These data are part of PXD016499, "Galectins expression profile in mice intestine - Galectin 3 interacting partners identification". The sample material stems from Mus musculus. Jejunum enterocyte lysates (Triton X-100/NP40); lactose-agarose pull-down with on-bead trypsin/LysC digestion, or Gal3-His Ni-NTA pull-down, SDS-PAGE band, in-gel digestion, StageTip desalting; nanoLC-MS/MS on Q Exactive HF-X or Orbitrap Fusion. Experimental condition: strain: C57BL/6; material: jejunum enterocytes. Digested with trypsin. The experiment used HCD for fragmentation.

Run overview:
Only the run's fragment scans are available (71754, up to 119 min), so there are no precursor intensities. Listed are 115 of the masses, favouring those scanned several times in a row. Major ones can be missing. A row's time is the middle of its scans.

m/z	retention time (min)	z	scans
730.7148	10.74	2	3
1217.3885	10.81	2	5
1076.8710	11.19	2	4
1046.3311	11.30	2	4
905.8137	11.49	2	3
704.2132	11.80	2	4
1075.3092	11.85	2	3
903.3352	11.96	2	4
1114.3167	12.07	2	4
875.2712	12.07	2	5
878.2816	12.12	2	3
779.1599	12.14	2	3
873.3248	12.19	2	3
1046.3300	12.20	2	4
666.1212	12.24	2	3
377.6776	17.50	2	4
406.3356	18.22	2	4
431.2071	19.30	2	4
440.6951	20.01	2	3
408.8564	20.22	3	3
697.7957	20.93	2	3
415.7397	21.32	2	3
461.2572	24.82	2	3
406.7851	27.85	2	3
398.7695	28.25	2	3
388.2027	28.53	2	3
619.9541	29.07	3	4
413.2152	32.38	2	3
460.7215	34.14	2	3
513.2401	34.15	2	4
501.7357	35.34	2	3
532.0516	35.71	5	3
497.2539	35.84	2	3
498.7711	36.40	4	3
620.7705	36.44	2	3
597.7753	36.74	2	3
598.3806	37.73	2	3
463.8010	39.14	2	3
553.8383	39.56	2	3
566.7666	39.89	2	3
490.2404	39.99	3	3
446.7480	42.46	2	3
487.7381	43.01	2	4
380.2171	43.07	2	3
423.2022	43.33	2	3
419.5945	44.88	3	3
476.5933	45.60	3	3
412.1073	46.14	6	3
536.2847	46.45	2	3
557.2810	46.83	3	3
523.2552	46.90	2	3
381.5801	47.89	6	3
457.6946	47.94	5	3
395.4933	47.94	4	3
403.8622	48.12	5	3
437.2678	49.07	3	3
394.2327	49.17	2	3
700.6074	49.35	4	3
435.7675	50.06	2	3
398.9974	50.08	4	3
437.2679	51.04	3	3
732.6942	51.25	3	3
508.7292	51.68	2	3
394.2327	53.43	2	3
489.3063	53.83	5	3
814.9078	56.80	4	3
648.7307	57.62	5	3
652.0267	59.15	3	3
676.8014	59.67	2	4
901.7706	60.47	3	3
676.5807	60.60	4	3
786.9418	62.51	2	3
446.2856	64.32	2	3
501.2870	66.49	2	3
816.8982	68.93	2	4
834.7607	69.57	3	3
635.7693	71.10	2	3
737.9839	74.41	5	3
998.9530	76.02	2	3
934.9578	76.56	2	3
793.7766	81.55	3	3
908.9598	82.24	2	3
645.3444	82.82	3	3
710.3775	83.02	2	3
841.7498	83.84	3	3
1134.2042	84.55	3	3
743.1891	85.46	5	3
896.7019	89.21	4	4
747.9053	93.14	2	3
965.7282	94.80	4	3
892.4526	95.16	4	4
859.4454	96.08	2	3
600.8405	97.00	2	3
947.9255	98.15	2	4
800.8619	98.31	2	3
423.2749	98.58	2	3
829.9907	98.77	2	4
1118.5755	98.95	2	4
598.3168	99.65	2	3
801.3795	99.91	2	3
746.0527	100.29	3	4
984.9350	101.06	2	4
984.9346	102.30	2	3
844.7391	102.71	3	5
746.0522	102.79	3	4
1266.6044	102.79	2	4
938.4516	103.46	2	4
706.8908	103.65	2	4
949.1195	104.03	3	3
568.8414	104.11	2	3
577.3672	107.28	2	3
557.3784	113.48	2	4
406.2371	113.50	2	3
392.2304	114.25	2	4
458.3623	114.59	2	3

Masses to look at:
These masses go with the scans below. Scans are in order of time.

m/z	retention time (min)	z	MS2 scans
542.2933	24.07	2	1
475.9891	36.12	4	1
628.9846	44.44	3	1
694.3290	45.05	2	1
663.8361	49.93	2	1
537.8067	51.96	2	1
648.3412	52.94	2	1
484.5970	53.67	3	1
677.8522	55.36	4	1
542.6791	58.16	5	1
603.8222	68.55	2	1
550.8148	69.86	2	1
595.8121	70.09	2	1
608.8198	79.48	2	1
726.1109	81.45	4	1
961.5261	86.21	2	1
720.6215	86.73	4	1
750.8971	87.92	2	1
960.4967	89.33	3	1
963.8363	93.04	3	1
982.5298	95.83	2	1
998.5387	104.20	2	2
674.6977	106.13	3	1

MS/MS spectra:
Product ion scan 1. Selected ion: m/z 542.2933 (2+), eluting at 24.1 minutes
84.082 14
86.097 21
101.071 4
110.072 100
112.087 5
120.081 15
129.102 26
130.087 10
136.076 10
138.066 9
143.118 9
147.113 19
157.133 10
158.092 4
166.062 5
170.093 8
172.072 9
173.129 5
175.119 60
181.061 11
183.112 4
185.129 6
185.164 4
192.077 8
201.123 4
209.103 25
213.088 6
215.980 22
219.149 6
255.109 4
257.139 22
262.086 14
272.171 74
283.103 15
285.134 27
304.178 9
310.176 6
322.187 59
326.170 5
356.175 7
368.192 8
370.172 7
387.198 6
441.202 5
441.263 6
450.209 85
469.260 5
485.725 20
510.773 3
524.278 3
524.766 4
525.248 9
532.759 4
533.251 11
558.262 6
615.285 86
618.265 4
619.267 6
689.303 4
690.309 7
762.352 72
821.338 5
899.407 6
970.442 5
Labelled peaks: no assignments
Shortlist: unidentified

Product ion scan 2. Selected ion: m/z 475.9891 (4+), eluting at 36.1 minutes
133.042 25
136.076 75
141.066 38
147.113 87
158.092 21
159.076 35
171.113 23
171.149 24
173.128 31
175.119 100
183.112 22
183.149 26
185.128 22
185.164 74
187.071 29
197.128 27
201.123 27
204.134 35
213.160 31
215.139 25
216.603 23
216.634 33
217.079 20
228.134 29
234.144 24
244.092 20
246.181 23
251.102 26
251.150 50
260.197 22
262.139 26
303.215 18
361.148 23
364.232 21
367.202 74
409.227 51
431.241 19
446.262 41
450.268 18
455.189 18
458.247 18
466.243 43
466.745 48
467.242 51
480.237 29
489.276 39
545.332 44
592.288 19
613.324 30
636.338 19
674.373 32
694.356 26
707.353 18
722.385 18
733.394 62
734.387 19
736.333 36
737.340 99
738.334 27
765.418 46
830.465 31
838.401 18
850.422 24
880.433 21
Labelled peaks: 175.119 -> y1, 303.215 -> y2, 216.634 -> y3 2+, 489.276 -> y4, 636.338 -> y5, 733.394 -> y6, 367.202 -> y6 2+, 251.150 -> b2, 364.232 -> b3, 158.092 -> y1-NH3, 480.237 -> y8-NH3 2+
Shortlist:
- LHLQGQTM(ox)QDPFGEKR [secure, 99%]

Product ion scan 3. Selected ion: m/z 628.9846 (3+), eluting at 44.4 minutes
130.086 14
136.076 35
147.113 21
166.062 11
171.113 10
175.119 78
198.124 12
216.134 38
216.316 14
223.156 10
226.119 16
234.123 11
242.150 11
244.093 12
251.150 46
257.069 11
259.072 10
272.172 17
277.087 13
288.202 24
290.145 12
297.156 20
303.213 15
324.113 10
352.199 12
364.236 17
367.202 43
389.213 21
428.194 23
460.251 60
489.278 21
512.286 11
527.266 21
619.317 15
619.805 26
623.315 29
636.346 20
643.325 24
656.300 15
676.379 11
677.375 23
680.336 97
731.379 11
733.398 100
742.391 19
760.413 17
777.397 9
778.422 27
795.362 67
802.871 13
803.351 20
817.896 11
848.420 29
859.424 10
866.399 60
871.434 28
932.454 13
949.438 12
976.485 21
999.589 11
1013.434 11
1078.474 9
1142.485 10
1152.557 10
Against scan 2, the neutral mass is about 16.00 Da lighter. Recurring here: that scan's b2, b3, y1, y2, y4, y5, y6 and y6 2+.
Labelled peaks: 175.119 -> y1, 303.213 -> y2, 489.278 -> y4, 636.346 -> y5, 733.398 -> y6, 367.202 -> y6 2+, 848.420 -> y7, 976.485 -> y8, 817.896 -> y14 2+, 251.150 -> b2, 364.236 -> b3, 677.375 -> b6, 778.422 -> b7, 1152.557 -> b10, 619.317 -> y5-NH3, 760.413 -> b7-H2O, 223.156 -> a2, 623.315 -> precursor-NH3 3+
Shortlist:
- LHLQGQTMQDPFGEKR [secure, 99%]
Likely also present: SKPGAAMVEM(ox)ADGYAVDR (3+), giving 216.134 -> b2, 290.145 -> y2, 389.213 -> y3, 460.251 -> y4, 512.286 -> b6, 643.325 -> b7, 680.336 -> y6, 742.391 -> b8, 795.362 -> y7, 866.399 -> y8, 871.434 -> b9, 1013.434 -> y9, 1142.485 -> y10

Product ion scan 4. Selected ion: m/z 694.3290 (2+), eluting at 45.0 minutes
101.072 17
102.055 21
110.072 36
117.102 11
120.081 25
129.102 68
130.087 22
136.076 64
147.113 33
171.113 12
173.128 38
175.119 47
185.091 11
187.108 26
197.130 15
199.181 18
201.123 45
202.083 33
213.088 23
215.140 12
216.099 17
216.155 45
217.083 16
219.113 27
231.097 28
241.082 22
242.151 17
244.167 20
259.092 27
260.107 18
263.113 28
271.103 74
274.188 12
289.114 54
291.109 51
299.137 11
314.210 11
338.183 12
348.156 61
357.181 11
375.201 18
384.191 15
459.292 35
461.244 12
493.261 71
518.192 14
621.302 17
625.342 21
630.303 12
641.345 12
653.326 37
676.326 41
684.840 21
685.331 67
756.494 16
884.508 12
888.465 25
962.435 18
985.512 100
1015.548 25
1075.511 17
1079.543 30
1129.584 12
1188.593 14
Labelled peaks: no assignments
Shortlist: no confident match

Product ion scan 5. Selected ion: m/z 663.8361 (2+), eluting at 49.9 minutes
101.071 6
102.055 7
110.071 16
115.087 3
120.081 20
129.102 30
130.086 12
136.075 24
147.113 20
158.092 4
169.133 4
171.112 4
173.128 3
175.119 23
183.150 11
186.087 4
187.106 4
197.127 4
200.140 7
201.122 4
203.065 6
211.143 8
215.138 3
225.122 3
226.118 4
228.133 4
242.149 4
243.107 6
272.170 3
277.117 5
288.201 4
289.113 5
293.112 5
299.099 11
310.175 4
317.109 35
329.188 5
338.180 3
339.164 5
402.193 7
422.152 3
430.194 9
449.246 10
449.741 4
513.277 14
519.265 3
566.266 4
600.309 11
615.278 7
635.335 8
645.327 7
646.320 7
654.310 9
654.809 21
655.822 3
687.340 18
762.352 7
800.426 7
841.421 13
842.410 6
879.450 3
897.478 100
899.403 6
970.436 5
Labelled peaks: 175.119 -> y1, 513.277 -> y5, 600.309 -> y6, 687.340 -> y7, 800.426 -> y8, 897.478 -> y9, 449.246 -> y9 2+, 203.065 -> b2, 317.109 -> b3, 430.194 -> b4, 158.092 -> y1-NH3, 299.099 -> b3-H2O, 289.113 -> a3, 173.128 -> internal LS-CO, 183.150 -> internal LP-CO, 200.140 -> internal NL-CO, 201.122 -> internal LS, 211.143 -> internal LP, 228.133 -> internal NL, 339.164 -> internal PSPG
Shortlist:
- DSNLPLSSPSPGR [secure, 99%]

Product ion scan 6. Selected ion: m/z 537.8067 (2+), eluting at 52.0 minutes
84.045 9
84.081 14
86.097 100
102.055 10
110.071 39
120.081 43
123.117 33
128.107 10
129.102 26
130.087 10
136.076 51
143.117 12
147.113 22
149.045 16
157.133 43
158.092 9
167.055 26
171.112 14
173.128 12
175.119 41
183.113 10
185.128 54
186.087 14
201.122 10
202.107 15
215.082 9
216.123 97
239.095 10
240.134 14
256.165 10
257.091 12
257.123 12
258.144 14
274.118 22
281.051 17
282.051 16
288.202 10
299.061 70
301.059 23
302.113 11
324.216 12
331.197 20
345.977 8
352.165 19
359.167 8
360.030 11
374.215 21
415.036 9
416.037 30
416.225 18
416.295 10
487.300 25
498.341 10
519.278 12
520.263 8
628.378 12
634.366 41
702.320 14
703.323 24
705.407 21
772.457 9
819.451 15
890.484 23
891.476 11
Labelled peaks: 175.119 -> y1, 374.215 -> y3, 487.300 -> y4, 634.366 -> y5, 705.407 -> y6, 819.451 -> y7, 890.484 -> y8, 185.128 -> b2, 256.165 -> b3, 158.092 -> y1-NH3, 157.133 -> a2, 257.123 -> internal AAN, 84.045 -> Imm-Q-NH3, 86.097 -> Imm-L/I, 120.081 -> Imm-F
Shortlist:
- LAANAFLAQR [secure, 99%]

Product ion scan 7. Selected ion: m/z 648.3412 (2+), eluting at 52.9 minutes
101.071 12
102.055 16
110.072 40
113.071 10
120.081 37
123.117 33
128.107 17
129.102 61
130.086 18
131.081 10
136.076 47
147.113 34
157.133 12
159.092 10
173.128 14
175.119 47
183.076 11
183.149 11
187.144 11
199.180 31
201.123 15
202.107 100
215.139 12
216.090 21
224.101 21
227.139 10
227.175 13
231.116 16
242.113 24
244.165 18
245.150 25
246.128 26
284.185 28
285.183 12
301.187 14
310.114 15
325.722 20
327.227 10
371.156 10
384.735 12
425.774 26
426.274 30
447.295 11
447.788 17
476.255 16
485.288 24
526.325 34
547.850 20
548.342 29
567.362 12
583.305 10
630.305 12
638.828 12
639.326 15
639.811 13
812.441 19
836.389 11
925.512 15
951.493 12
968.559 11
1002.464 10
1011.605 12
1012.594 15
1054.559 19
Labelled peaks: 147.113 -> y1, 244.165 -> y2, 301.187 -> y3, 812.441 -> y7, 1054.559 -> y9, 242.113 -> b2, 371.156 -> b3, 129.102 -> y1-H2O, 130.086 -> y1-NH3, 227.139 -> y2-NH3, 583.305 -> y10-NH3 2+, 224.101 -> b2-H2O, 101.071 -> Imm-Q, 102.055 -> Imm-E, 110.072 -> Imm-H, 120.081 -> Imm-F
Shortlist:
- (ac)-AQEINHLFGPK [probable, 90%]

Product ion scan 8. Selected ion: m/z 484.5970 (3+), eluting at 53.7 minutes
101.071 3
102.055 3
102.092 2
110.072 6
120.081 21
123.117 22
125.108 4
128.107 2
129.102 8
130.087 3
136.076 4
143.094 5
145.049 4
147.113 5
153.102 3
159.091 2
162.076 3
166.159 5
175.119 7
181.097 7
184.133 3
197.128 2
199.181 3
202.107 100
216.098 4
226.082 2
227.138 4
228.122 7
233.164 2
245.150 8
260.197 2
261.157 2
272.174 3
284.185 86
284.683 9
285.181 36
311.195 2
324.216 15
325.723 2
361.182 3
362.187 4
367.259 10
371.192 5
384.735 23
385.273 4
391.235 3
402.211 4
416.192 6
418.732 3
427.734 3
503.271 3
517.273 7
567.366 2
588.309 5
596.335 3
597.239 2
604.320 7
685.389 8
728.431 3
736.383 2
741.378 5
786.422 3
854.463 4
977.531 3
Labelled peaks: 175.119 -> y1, 503.271 -> y4, 604.320 -> y5, 741.378 -> y6, 371.192 -> y6 2+, 854.463 -> y7, 427.734 -> y7 2+, 362.187 -> y6-H2O 2+, 418.732 -> y7-H2O 2+, 596.335 -> y10-NH3 2+, 226.082 -> b2-H2O, 216.098 -> a2, 101.071 -> Imm-Q, 102.055 -> Imm-E, 110.072 -> Imm-H, 159.091 -> Imm-W
Shortlist:
- NEQLILHTAWAR [probable, 90%]

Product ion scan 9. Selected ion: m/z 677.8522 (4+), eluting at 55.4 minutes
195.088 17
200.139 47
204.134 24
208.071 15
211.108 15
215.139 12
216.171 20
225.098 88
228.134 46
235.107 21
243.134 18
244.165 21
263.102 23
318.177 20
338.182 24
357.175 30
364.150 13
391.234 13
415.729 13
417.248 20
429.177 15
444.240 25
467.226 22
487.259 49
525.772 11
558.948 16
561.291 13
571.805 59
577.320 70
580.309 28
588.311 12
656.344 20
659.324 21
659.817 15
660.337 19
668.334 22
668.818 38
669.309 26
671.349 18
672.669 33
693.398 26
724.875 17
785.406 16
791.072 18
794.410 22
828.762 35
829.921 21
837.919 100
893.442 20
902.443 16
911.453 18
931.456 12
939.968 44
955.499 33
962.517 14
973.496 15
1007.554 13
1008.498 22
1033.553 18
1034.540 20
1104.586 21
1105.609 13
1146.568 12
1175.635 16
Labelled peaks: 204.134 -> y2, 318.177 -> y3, 417.248 -> y4, 577.320 -> y11 2+, 794.410 -> y15 2+, 829.921 -> y16 2+, 911.453 -> y17 2+, 939.968 -> y18 2+, 1008.498 -> y19 2+, 672.669 -> y19 3+, 791.072 -> y22 3+, 828.762 -> y23 3+, 225.098 -> b2, 338.182 -> b3, 467.226 -> b4, 580.309 -> b5, 693.398 -> b6, 415.729 -> b7 2+, 444.240 -> b8 2+, 525.772 -> b9 2+, 561.291 -> b10 2+, 1146.568 -> b21 2+, 785.406 -> y15-H2O 2+, 931.456 -> y18-NH3 2+, 195.088 -> internal HG, 215.139 -> internal IE-CO, 235.107 -> internal YA, 243.134 -> internal IE
Shortlist:
- SHIEIIHGYATFADGPRPTVEVNGK [secure, 99%]

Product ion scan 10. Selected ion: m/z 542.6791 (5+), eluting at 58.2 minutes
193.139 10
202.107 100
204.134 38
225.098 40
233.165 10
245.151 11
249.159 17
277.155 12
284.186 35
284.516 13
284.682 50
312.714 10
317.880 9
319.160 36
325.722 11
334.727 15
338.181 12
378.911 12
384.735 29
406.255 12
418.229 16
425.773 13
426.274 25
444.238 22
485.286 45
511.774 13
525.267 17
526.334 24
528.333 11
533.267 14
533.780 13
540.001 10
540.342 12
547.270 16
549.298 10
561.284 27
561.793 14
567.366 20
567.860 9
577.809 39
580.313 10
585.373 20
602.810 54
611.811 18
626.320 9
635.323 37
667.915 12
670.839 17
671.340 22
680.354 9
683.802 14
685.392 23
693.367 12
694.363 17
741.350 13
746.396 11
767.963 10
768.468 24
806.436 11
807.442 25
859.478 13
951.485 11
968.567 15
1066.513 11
Against scan 9, the neutral mass is about 0.98 Da heavier. Shared peaks include scan 9's b2, b3, b5, b8 2+, b10 2+ and y2. Moved by the same mass, divided by the ion's charge: scan 9's y3 to 319.160, y4 to 418.229, y11 2+ to 577.809.
Labelled peaks: 204.134 -> y2, 319.160 -> y3, 418.229 -> y4, 547.270 -> y5, 549.298 -> y10 2+, 577.809 -> y11 2+, 635.323 -> y12 2+, 670.839 -> y13 2+, 525.267 -> y24 5+, 225.098 -> b2, 338.181 -> b3, 580.313 -> b5, 444.238 -> b8 2+, 561.284 -> b10 2+, 611.811 -> b11 2+, 626.320 -> y12-H2O 2+, 602.810 -> b11-H2O 2+, 671.340 -> y13 2+ 13C
Shortlist:
- SHIEIIHGYATFADGPRPTVEVN(deam)GK [secure, 99%]

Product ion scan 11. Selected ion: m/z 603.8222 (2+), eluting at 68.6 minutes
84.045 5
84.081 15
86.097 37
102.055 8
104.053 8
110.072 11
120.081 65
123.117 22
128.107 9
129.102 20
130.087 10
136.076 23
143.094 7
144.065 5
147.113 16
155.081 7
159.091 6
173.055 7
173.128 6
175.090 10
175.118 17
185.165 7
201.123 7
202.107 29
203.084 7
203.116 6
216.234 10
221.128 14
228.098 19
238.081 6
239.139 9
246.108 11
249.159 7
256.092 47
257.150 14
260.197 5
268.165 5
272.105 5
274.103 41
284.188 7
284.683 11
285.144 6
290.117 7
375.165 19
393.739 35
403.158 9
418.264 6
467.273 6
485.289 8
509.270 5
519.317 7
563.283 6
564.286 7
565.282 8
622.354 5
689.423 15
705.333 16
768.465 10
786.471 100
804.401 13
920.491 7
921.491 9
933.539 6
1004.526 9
Labelled peaks: 147.113 -> y1, 260.197 -> y2, 418.264 -> y4, 519.317 -> y5, 689.423 -> y7, 786.471 -> y8, 393.739 -> y8 2+, 933.539 -> y9, 467.273 -> y9 2+, 173.055 -> b2, 274.103 -> b3, 129.102 -> y1-H2O, 130.087 -> y1-NH3, 768.465 -> y8-H2O, 256.092 -> b3-H2O, 403.158 -> b4-H2O, 246.108 -> a3, 155.081 -> internal PG, 268.165 -> internal PGL, 84.081 -> Imm-K-NH3, 86.097 -> Imm-L/I, 120.081 -> Imm-F
Shortlist:
- DGTFPGLTGTLK [secure, 99%]

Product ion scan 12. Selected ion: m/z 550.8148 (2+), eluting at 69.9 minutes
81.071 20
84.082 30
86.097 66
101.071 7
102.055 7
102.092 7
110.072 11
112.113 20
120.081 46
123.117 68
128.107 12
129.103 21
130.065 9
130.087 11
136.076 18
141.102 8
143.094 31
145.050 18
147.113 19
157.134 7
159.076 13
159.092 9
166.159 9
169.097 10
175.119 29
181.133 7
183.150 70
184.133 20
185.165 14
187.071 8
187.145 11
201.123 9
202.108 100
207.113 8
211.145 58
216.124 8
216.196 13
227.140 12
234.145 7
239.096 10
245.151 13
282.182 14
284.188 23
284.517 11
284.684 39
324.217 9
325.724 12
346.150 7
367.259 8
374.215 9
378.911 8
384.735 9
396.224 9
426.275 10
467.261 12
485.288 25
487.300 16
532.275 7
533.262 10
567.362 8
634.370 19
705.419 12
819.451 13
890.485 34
Compared with scan 6, the neutral mass is about 26.02 Da heavier. The peaks in common include that scan's y1, y3, y4, y5, y7 and y8. Shifted by that mass: scan 6's b2 to 211.145, b3 to 282.182.
Labelled peaks: 175.119 -> y1, 374.215 -> y3, 487.300 -> y4, 634.370 -> y5, 819.451 -> y7, 890.485 -> y8, 211.145 -> b2, 282.182 -> b3, 396.224 -> b4, 467.261 -> b5, 112.113 -> a1, 183.150 -> a2, 86.097 -> Imm-L/I, 101.071 -> Imm-Q, 120.081 -> Imm-F
Shortlist:
- (+26)-LAANAFLAQR [probable, 85%]

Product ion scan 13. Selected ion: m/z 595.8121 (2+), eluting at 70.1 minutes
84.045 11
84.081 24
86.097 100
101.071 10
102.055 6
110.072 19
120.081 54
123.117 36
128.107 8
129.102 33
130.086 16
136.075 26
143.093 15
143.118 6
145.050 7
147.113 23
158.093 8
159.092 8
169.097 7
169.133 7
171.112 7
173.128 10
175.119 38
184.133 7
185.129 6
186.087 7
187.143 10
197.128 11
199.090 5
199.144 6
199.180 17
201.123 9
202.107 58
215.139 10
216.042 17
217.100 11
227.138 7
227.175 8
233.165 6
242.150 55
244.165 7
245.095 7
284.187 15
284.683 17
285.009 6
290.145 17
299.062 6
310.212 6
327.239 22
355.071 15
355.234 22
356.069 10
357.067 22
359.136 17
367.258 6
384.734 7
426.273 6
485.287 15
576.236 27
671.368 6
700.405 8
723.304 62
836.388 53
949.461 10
Labelled peaks: 175.119 -> y1, 290.145 -> y2, 576.236 -> y5, 723.304 -> y6, 836.388 -> y7, 242.150 -> b3, 355.234 -> b4, 158.093 -> y1-NH3, 101.071 -> a2, 327.239 -> a4, 143.118 -> internal GL-CO, 171.112 -> internal GL, 199.180 -> internal LI-CO, 227.175 -> internal LI, 86.097 -> Imm-L/I, 120.081 -> Imm-F
Shortlist:
- AGLILFGNDDR [secure, 99%]

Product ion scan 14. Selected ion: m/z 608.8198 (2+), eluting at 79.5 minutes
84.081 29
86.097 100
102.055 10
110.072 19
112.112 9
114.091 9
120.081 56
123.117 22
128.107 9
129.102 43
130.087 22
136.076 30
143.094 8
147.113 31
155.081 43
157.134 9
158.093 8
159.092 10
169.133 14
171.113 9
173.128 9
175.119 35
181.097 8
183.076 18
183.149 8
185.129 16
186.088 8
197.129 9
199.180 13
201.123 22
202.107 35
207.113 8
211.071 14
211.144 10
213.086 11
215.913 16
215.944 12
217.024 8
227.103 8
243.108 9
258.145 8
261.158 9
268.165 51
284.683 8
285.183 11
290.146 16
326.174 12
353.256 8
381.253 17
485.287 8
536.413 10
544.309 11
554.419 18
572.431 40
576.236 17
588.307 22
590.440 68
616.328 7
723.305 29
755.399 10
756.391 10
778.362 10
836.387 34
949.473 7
Relative to scan 13, the neutral mass is about 26.02 Da heavier. The peaks in common include that scan's y1, y2, y5, y6 and y7. Shifted by that mass: that scan's b3 to 268.165, b4 to 381.253.
Labelled peaks: 175.119 -> y1, 290.146 -> y2, 576.236 -> y5, 723.305 -> y6, 836.387 -> y7, 949.473 -> y8, 155.081 -> b2, 268.165 -> b3, 381.253 -> b4, 158.093 -> y1-NH3, 353.256 -> a4, 86.097 -> Imm-L/I, 120.081 -> Imm-F
Shortlist:
- (+26)-AGLILFGNDDR [probable, 85%]

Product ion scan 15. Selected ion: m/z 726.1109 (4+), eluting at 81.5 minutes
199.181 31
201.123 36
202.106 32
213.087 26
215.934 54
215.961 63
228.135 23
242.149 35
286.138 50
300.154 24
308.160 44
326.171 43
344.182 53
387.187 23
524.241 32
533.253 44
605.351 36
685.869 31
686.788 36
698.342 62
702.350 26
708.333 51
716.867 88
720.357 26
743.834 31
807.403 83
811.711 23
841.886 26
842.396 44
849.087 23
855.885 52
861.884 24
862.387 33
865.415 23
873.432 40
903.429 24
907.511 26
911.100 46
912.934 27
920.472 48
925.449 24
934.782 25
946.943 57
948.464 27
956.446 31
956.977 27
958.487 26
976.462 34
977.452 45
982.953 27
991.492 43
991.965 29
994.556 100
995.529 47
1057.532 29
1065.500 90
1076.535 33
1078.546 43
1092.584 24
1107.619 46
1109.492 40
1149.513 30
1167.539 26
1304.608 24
Labelled peaks: 605.351 -> y5, 807.403 -> y7, 920.472 -> y8, 1078.546 -> y10, 702.350 -> y20 3+, 849.087 -> y25 3+, 911.100 -> y27 3+, 934.782 -> y28 3+, 286.138 -> b3, 991.492 -> b11, 686.788 -> b14 2+, 855.885 -> b18 2+, 873.432 -> b27 3+, 903.429 -> b19-H2O 2+, 946.943 -> b20-H2O 2+, 982.953 -> b21-NH3 2+, 242.149 -> internal GAL, 300.154 -> internal DAL, 326.171 -> internal DLP, 387.187 -> internal ALSD
Shortlist:
- VADALANAAGHLDDLPGALSALSDLHAHK with a potassium ion in place of a proton (+37.956 Da); the site is not settled [uncertain, 40%]

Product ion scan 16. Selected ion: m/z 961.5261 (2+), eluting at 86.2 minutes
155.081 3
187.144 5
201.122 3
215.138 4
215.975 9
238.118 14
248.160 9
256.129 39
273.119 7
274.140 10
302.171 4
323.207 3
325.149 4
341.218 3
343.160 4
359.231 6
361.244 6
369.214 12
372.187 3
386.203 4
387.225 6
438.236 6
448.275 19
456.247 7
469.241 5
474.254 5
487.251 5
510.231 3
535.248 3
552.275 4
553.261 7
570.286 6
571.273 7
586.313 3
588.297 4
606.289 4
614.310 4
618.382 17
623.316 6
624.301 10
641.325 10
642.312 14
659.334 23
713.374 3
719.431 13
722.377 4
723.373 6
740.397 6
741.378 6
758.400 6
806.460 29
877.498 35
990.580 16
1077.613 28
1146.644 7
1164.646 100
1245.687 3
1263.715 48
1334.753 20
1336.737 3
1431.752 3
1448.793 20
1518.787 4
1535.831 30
Labelled peaks: 248.160 -> y2, 361.244 -> y3, 448.275 -> y4, 618.382 -> y6, 719.431 -> y7, 806.460 -> y8, 877.498 -> y9, 990.580 -> y10, 1077.613 -> y11, 1164.646 -> y12, 1263.715 -> y13, 1334.753 -> y14, 1448.793 -> y15, 1535.831 -> y16, 274.140 -> b3, 387.225 -> b4, 474.254 -> b5, 588.297 -> b6, 659.334 -> b7, 758.400 -> b8, 1146.644 -> y12-H2O, 1518.787 -> y16-NH3, 155.081 -> b2-H2O, 256.129 -> b3-H2O, 369.214 -> b4-H2O, 456.247 -> b5-H2O, 570.286 -> b6-H2O, 571.273 -> b6-NH3, 641.325 -> b7-H2O, 642.312 -> b7-NH3, 740.397 -> b8-H2O, 741.378 -> b8-NH3, 359.231 -> a4, 187.144 -> internal TL-CO, 201.122 -> internal LS, 215.138 -> internal TL, 273.119 -> internal SNA, 302.171 -> internal TLS, 372.187 -> internal SNAV, 386.203 -> internal LSNA
Shortlist:
- ATTLSNAVSSLASTGLSLTK [secure, 99%]

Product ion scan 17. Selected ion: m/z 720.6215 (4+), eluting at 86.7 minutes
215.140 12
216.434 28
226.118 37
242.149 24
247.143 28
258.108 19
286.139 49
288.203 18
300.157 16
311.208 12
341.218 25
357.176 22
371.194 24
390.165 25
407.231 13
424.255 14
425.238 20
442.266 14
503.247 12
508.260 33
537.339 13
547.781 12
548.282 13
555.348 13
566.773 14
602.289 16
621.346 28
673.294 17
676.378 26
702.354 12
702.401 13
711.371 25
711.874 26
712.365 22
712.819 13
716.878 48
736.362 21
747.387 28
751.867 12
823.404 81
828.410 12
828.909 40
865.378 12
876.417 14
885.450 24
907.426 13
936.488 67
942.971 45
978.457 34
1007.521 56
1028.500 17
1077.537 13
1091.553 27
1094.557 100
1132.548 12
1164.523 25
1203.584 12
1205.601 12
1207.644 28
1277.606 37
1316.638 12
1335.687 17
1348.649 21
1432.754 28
Labelled peaks: 508.260 -> y4, 621.346 -> y5, 823.404 -> y7, 936.488 -> y8, 1007.521 -> y9, 1094.557 -> y10, 547.781 -> y10 2+, 1207.644 -> y11, 1335.687 -> y13, 1432.754 -> y14, 716.878 -> y14 2+, 1077.537 -> y21 2+, 1205.601 -> y24 2+, 286.139 -> b3, 357.176 -> b4, 828.410 -> b18-NH3 2+, 226.118 -> internal PGA, 242.149 -> internal GAL, 258.108 -> internal ADA, 300.157 -> internal DAL, 371.194 -> internal ADAL, 548.282 -> y10 2+ 13C
Shortlist:
- VADALANAAGHLDDLPGALSALSDLH(ox)AHK [outside chance, 35%]
- VADALANAAGHLDDLPGALSALSDLHAH(ox)K [outside chance, 35%]

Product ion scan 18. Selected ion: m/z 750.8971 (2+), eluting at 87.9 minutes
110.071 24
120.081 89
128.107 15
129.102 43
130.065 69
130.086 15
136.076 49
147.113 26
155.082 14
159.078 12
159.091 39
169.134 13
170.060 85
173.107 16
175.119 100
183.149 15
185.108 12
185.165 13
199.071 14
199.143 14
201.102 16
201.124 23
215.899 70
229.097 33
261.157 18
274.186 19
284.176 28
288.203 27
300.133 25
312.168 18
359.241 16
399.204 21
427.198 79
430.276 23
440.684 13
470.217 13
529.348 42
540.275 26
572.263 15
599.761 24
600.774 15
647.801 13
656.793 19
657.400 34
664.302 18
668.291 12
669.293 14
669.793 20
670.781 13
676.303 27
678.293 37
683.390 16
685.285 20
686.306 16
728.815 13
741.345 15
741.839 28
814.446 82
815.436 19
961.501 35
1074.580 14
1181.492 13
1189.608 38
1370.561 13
Labelled peaks: 175.119 -> y1, 274.186 -> y2, 814.446 -> y7, 961.501 -> y8, 1074.580 -> y9, 1189.608 -> y10, 312.168 -> b2, 427.198 -> b3, 540.275 -> b4, 284.176 -> a2, 399.204 -> a3, 120.081 -> Imm-F, 159.091 -> Imm-W
Shortlist:
- (+26)-VWDLFPEADKVR [favoured, 80%]

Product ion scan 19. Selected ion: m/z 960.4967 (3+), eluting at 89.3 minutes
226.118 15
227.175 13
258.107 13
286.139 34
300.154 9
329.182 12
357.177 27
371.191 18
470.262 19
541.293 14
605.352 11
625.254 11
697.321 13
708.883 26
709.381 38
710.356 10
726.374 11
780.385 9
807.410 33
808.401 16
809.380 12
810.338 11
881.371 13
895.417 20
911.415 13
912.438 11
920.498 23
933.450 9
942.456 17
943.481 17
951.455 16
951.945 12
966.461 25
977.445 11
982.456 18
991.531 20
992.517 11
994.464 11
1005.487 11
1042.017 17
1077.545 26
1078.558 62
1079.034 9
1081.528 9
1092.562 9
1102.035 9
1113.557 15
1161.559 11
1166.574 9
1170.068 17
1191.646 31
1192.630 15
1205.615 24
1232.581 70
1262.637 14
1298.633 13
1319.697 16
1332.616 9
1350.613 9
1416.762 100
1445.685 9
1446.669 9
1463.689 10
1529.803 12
Labelled peaks: 605.352 -> y5, 807.410 -> y7, 920.498 -> y8, 991.531 -> y9, 1078.558 -> y10, 1191.646 -> y11, 1319.697 -> y13, 1416.762 -> y14, 708.883 -> y14 2+, 1042.017 -> y20 2+, 1077.545 -> y21 2+, 1170.068 -> y23 2+, 1205.615 -> y24 2+, 286.139 -> b3, 357.177 -> b4, 470.262 -> b5, 541.293 -> b6, 726.374 -> b8, 1350.613 -> b14, 1463.689 -> b15, 1298.633 -> b27 2+, 1161.559 -> y23-NH3 2+, 780.385 -> b9-NH3, 1332.616 -> b14-H2O, 1445.685 -> b15-H2O, 1446.669 -> b15-NH3, 329.182 -> a4, 226.118 -> internal PGA, 258.107 -> internal ADA, 300.154 -> internal DAL, 371.191 -> internal ADAL, 709.381 -> y14 2+ 13C
Shortlist:
- VADALANAAGH(ox)LDDLPGALSALSDLHAHK [favoured, 70%]

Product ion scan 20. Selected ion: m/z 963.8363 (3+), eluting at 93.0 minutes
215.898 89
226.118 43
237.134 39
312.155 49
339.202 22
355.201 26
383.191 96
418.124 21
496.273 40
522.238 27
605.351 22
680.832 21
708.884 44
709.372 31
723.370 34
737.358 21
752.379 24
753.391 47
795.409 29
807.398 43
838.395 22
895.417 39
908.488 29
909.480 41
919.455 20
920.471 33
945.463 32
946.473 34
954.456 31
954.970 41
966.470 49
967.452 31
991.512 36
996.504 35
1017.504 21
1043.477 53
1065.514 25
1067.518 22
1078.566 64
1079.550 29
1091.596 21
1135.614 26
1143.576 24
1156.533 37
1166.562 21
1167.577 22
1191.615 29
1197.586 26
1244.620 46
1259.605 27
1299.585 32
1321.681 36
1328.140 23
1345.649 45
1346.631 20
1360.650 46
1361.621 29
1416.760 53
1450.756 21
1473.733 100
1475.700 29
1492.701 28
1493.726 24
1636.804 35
Labelled peaks: 605.351 -> y5, 807.398 -> y7, 991.512 -> y9, 1078.566 -> y10, 1416.760 -> y14, 708.884 -> y14 2+, 312.155 -> b3, 383.191 -> b4, 496.273 -> b5, 752.379 -> b8, 1017.504 -> b11, 1360.650 -> b14, 680.832 -> b14 2+, 1473.733 -> b15, 737.358 -> b15 2+, 996.504 -> y19-H2O 2+, 226.118 -> internal PGA, 339.202 -> internal LPGA
Shortlist:
- (+26)-VADALANAAGHLDDLPGALSALSDLHAHK [outside chance, 35%]

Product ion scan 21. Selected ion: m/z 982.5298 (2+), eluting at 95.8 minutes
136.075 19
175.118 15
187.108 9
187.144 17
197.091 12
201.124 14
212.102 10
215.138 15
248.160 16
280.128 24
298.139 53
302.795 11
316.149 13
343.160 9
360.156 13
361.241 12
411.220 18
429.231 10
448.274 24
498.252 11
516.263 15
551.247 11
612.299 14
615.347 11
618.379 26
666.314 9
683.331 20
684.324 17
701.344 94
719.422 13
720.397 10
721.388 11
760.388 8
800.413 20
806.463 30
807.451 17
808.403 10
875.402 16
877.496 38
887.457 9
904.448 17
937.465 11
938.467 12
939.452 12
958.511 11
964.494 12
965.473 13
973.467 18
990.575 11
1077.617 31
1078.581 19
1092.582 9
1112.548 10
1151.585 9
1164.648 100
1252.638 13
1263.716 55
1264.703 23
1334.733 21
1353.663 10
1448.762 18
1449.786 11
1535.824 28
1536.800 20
Relative to scan 16, this peptide measures about 42.01 Da heavier. Recurring here: that scan's y8, y9, y10, y11, y12, y13, y14 and y16. Shifted by that mass: scan 16's b3 to 316.149, b4 to 429.231, b5 to 516.263, b7 to 701.344, b8 to 800.413.
Labelled peaks: 248.160 -> y2, 361.241 -> y3, 448.274 -> y4, 618.379 -> y6, 719.422 -> y7, 806.463 -> y8, 877.496 -> y9, 990.575 -> y10, 1077.617 -> y11, 1164.648 -> y12, 1263.716 -> y13, 1334.733 -> y14, 1535.824 -> y16, 316.149 -> b3, 429.231 -> b4, 516.263 -> b5, 701.344 -> b7, 800.413 -> b8, 887.457 -> b9, 197.091 -> b2-H2O, 298.139 -> b3-H2O, 411.220 -> b4-H2O, 498.252 -> b5-H2O, 612.299 -> b6-H2O, 683.331 -> b7-H2O, 684.324 -> b7-NH3, 187.108 -> a2, 187.144 -> internal TL-CO, 201.124 -> internal LS, 215.138 -> internal TL
Shortlist:
- (ac)-ATTLSNAVSSLASTGLSLTK [probable, 85%]

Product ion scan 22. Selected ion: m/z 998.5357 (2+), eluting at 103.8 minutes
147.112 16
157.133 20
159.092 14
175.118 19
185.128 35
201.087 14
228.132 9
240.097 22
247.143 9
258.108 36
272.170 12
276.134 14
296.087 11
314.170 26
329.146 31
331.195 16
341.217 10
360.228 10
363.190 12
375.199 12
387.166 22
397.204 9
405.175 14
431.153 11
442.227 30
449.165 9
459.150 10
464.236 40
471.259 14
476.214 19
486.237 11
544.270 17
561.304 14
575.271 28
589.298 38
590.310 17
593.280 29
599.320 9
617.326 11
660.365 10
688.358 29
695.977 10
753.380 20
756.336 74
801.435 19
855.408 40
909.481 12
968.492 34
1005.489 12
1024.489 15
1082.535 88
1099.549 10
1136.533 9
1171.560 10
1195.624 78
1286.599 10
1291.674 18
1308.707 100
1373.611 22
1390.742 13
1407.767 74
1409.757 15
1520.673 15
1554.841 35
Labelled peaks: 147.112 -> y1, 363.190 -> y3, 464.236 -> y4, 593.280 -> y5, 756.336 -> y6, 855.408 -> y7, 968.492 -> y8, 1082.535 -> y9, 1195.624 -> y10, 1308.707 -> y11, 1407.767 -> y12, 1554.841 -> y13, 185.128 -> b2, 314.170 -> b3, 442.227 -> b4, 589.298 -> b5, 688.358 -> b6, 801.435 -> b7, 575.271 -> y5-H2O, 1291.674 -> y11-NH3, 1390.742 -> y12-NH3, 157.133 -> a2, 561.304 -> a5, 201.087 -> internal AE, 228.132 -> internal LN, 240.097 -> internal EQ-H2O, 247.143 -> internal FV, 258.108 -> internal EQ, 276.134 -> internal QF, 329.146 -> internal AEQ, 341.217 -> internal LLN, 360.228 -> internal FVL, 375.199 -> internal QFV, 387.166 -> internal EQF-H2O, 405.175 -> internal EQF, 476.214 -> internal AEQF
Shortlist:
- LAEQFVLLNLVYETTDK [secure, 99%]

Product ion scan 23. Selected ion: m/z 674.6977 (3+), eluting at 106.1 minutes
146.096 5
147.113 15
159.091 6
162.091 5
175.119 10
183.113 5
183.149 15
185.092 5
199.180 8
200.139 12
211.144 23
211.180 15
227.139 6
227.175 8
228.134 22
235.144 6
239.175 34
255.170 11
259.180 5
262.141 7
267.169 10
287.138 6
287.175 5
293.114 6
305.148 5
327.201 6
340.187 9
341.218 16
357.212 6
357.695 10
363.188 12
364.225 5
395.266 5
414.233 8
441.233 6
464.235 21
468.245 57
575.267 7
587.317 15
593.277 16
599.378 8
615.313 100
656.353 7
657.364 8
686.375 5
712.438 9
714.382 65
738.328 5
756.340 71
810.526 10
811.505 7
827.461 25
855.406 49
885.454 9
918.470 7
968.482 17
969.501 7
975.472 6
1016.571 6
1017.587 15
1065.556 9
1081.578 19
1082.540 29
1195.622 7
Against scan 22, the neutral mass is about 26.01 Da heavier. Recurring here: that scan's y1, y3, y4, y5, y6, y7, y9 and y10. Moved by the same mass: scan 22's b2 to 211.144, b3 to 340.187, b4 to 468.245, b5 to 615.313, b6 to 714.382.
Labelled peaks: 147.113 -> y1, 262.141 -> y2, 363.188 -> y3, 464.235 -> y4, 593.277 -> y5, 756.340 -> y6, 855.406 -> y7, 1082.540 -> y9, 1195.622 -> y10, 211.144 -> b2, 340.187 -> b3, 468.245 -> b4, 615.313 -> b5, 714.382 -> b6, 827.461 -> b7, 575.267 -> y5-H2O, 738.328 -> y6-H2O, 183.149 -> a2, 587.317 -> a5, 199.180 -> internal LL-CO, 200.139 -> internal LN-CO, 227.175 -> internal LL, 228.134 -> internal LN, 293.114 -> internal YE, 327.201 -> internal NLV, 341.218 -> internal LLN
Shortlist:
- (+26)-LAEQFVLLNLVYETTDK [probable, 90%]

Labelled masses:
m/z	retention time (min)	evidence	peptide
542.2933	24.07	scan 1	unlabelled
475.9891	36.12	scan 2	LHLQGQTM(ox)QDPFGEKR
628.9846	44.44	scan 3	LHLQGQTMQDPFGEKR
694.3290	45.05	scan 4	unlabelled
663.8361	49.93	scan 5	DSNLPLSSPSPGR
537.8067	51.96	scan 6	LAANAFLAQR
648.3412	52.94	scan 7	(ac)-AQEINHLFGPK
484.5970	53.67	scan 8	NEQLILHTAWAR
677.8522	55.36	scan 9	SHIEIIHGYATFADGPRPTVEVNGK
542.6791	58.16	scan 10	SHIEIIHGYATFADGPRPTVEVN(deam)GK
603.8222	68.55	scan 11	DGTFPGLTGTLK
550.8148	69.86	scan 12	(+26)-LAANAFLAQR
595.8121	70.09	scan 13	AGLILFGNDDR
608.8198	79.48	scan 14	(+26)-AGLILFGNDDR
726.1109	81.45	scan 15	VADALANAAGHLDDLPGALSALSDLHAHK with a potassium ion in place of a proton (+37.956 Da) (unlocalised) (only a guess)
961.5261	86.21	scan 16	ATTLSNAVSSLASTGLSLTK
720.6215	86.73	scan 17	VADALANAAGHLDDLPGALSALSDLH(ox)AHK (only a guess)
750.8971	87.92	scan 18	(+26)-VWDLFPEADKVR (uncertain)
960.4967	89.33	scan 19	VADALANAAGH(ox)LDDLPGALSALSDLHAHK (uncertain)
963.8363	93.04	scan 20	(+26)-VADALANAAGHLDDLPGALSALSDLHAHK (only a guess)
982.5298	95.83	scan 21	(ac)-ATTLSNAVSSLASTGLSLTK
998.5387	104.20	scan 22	LAEQFVLLNLVYETTDK
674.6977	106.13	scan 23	(+26)-LAEQFVLLNLVYETTDK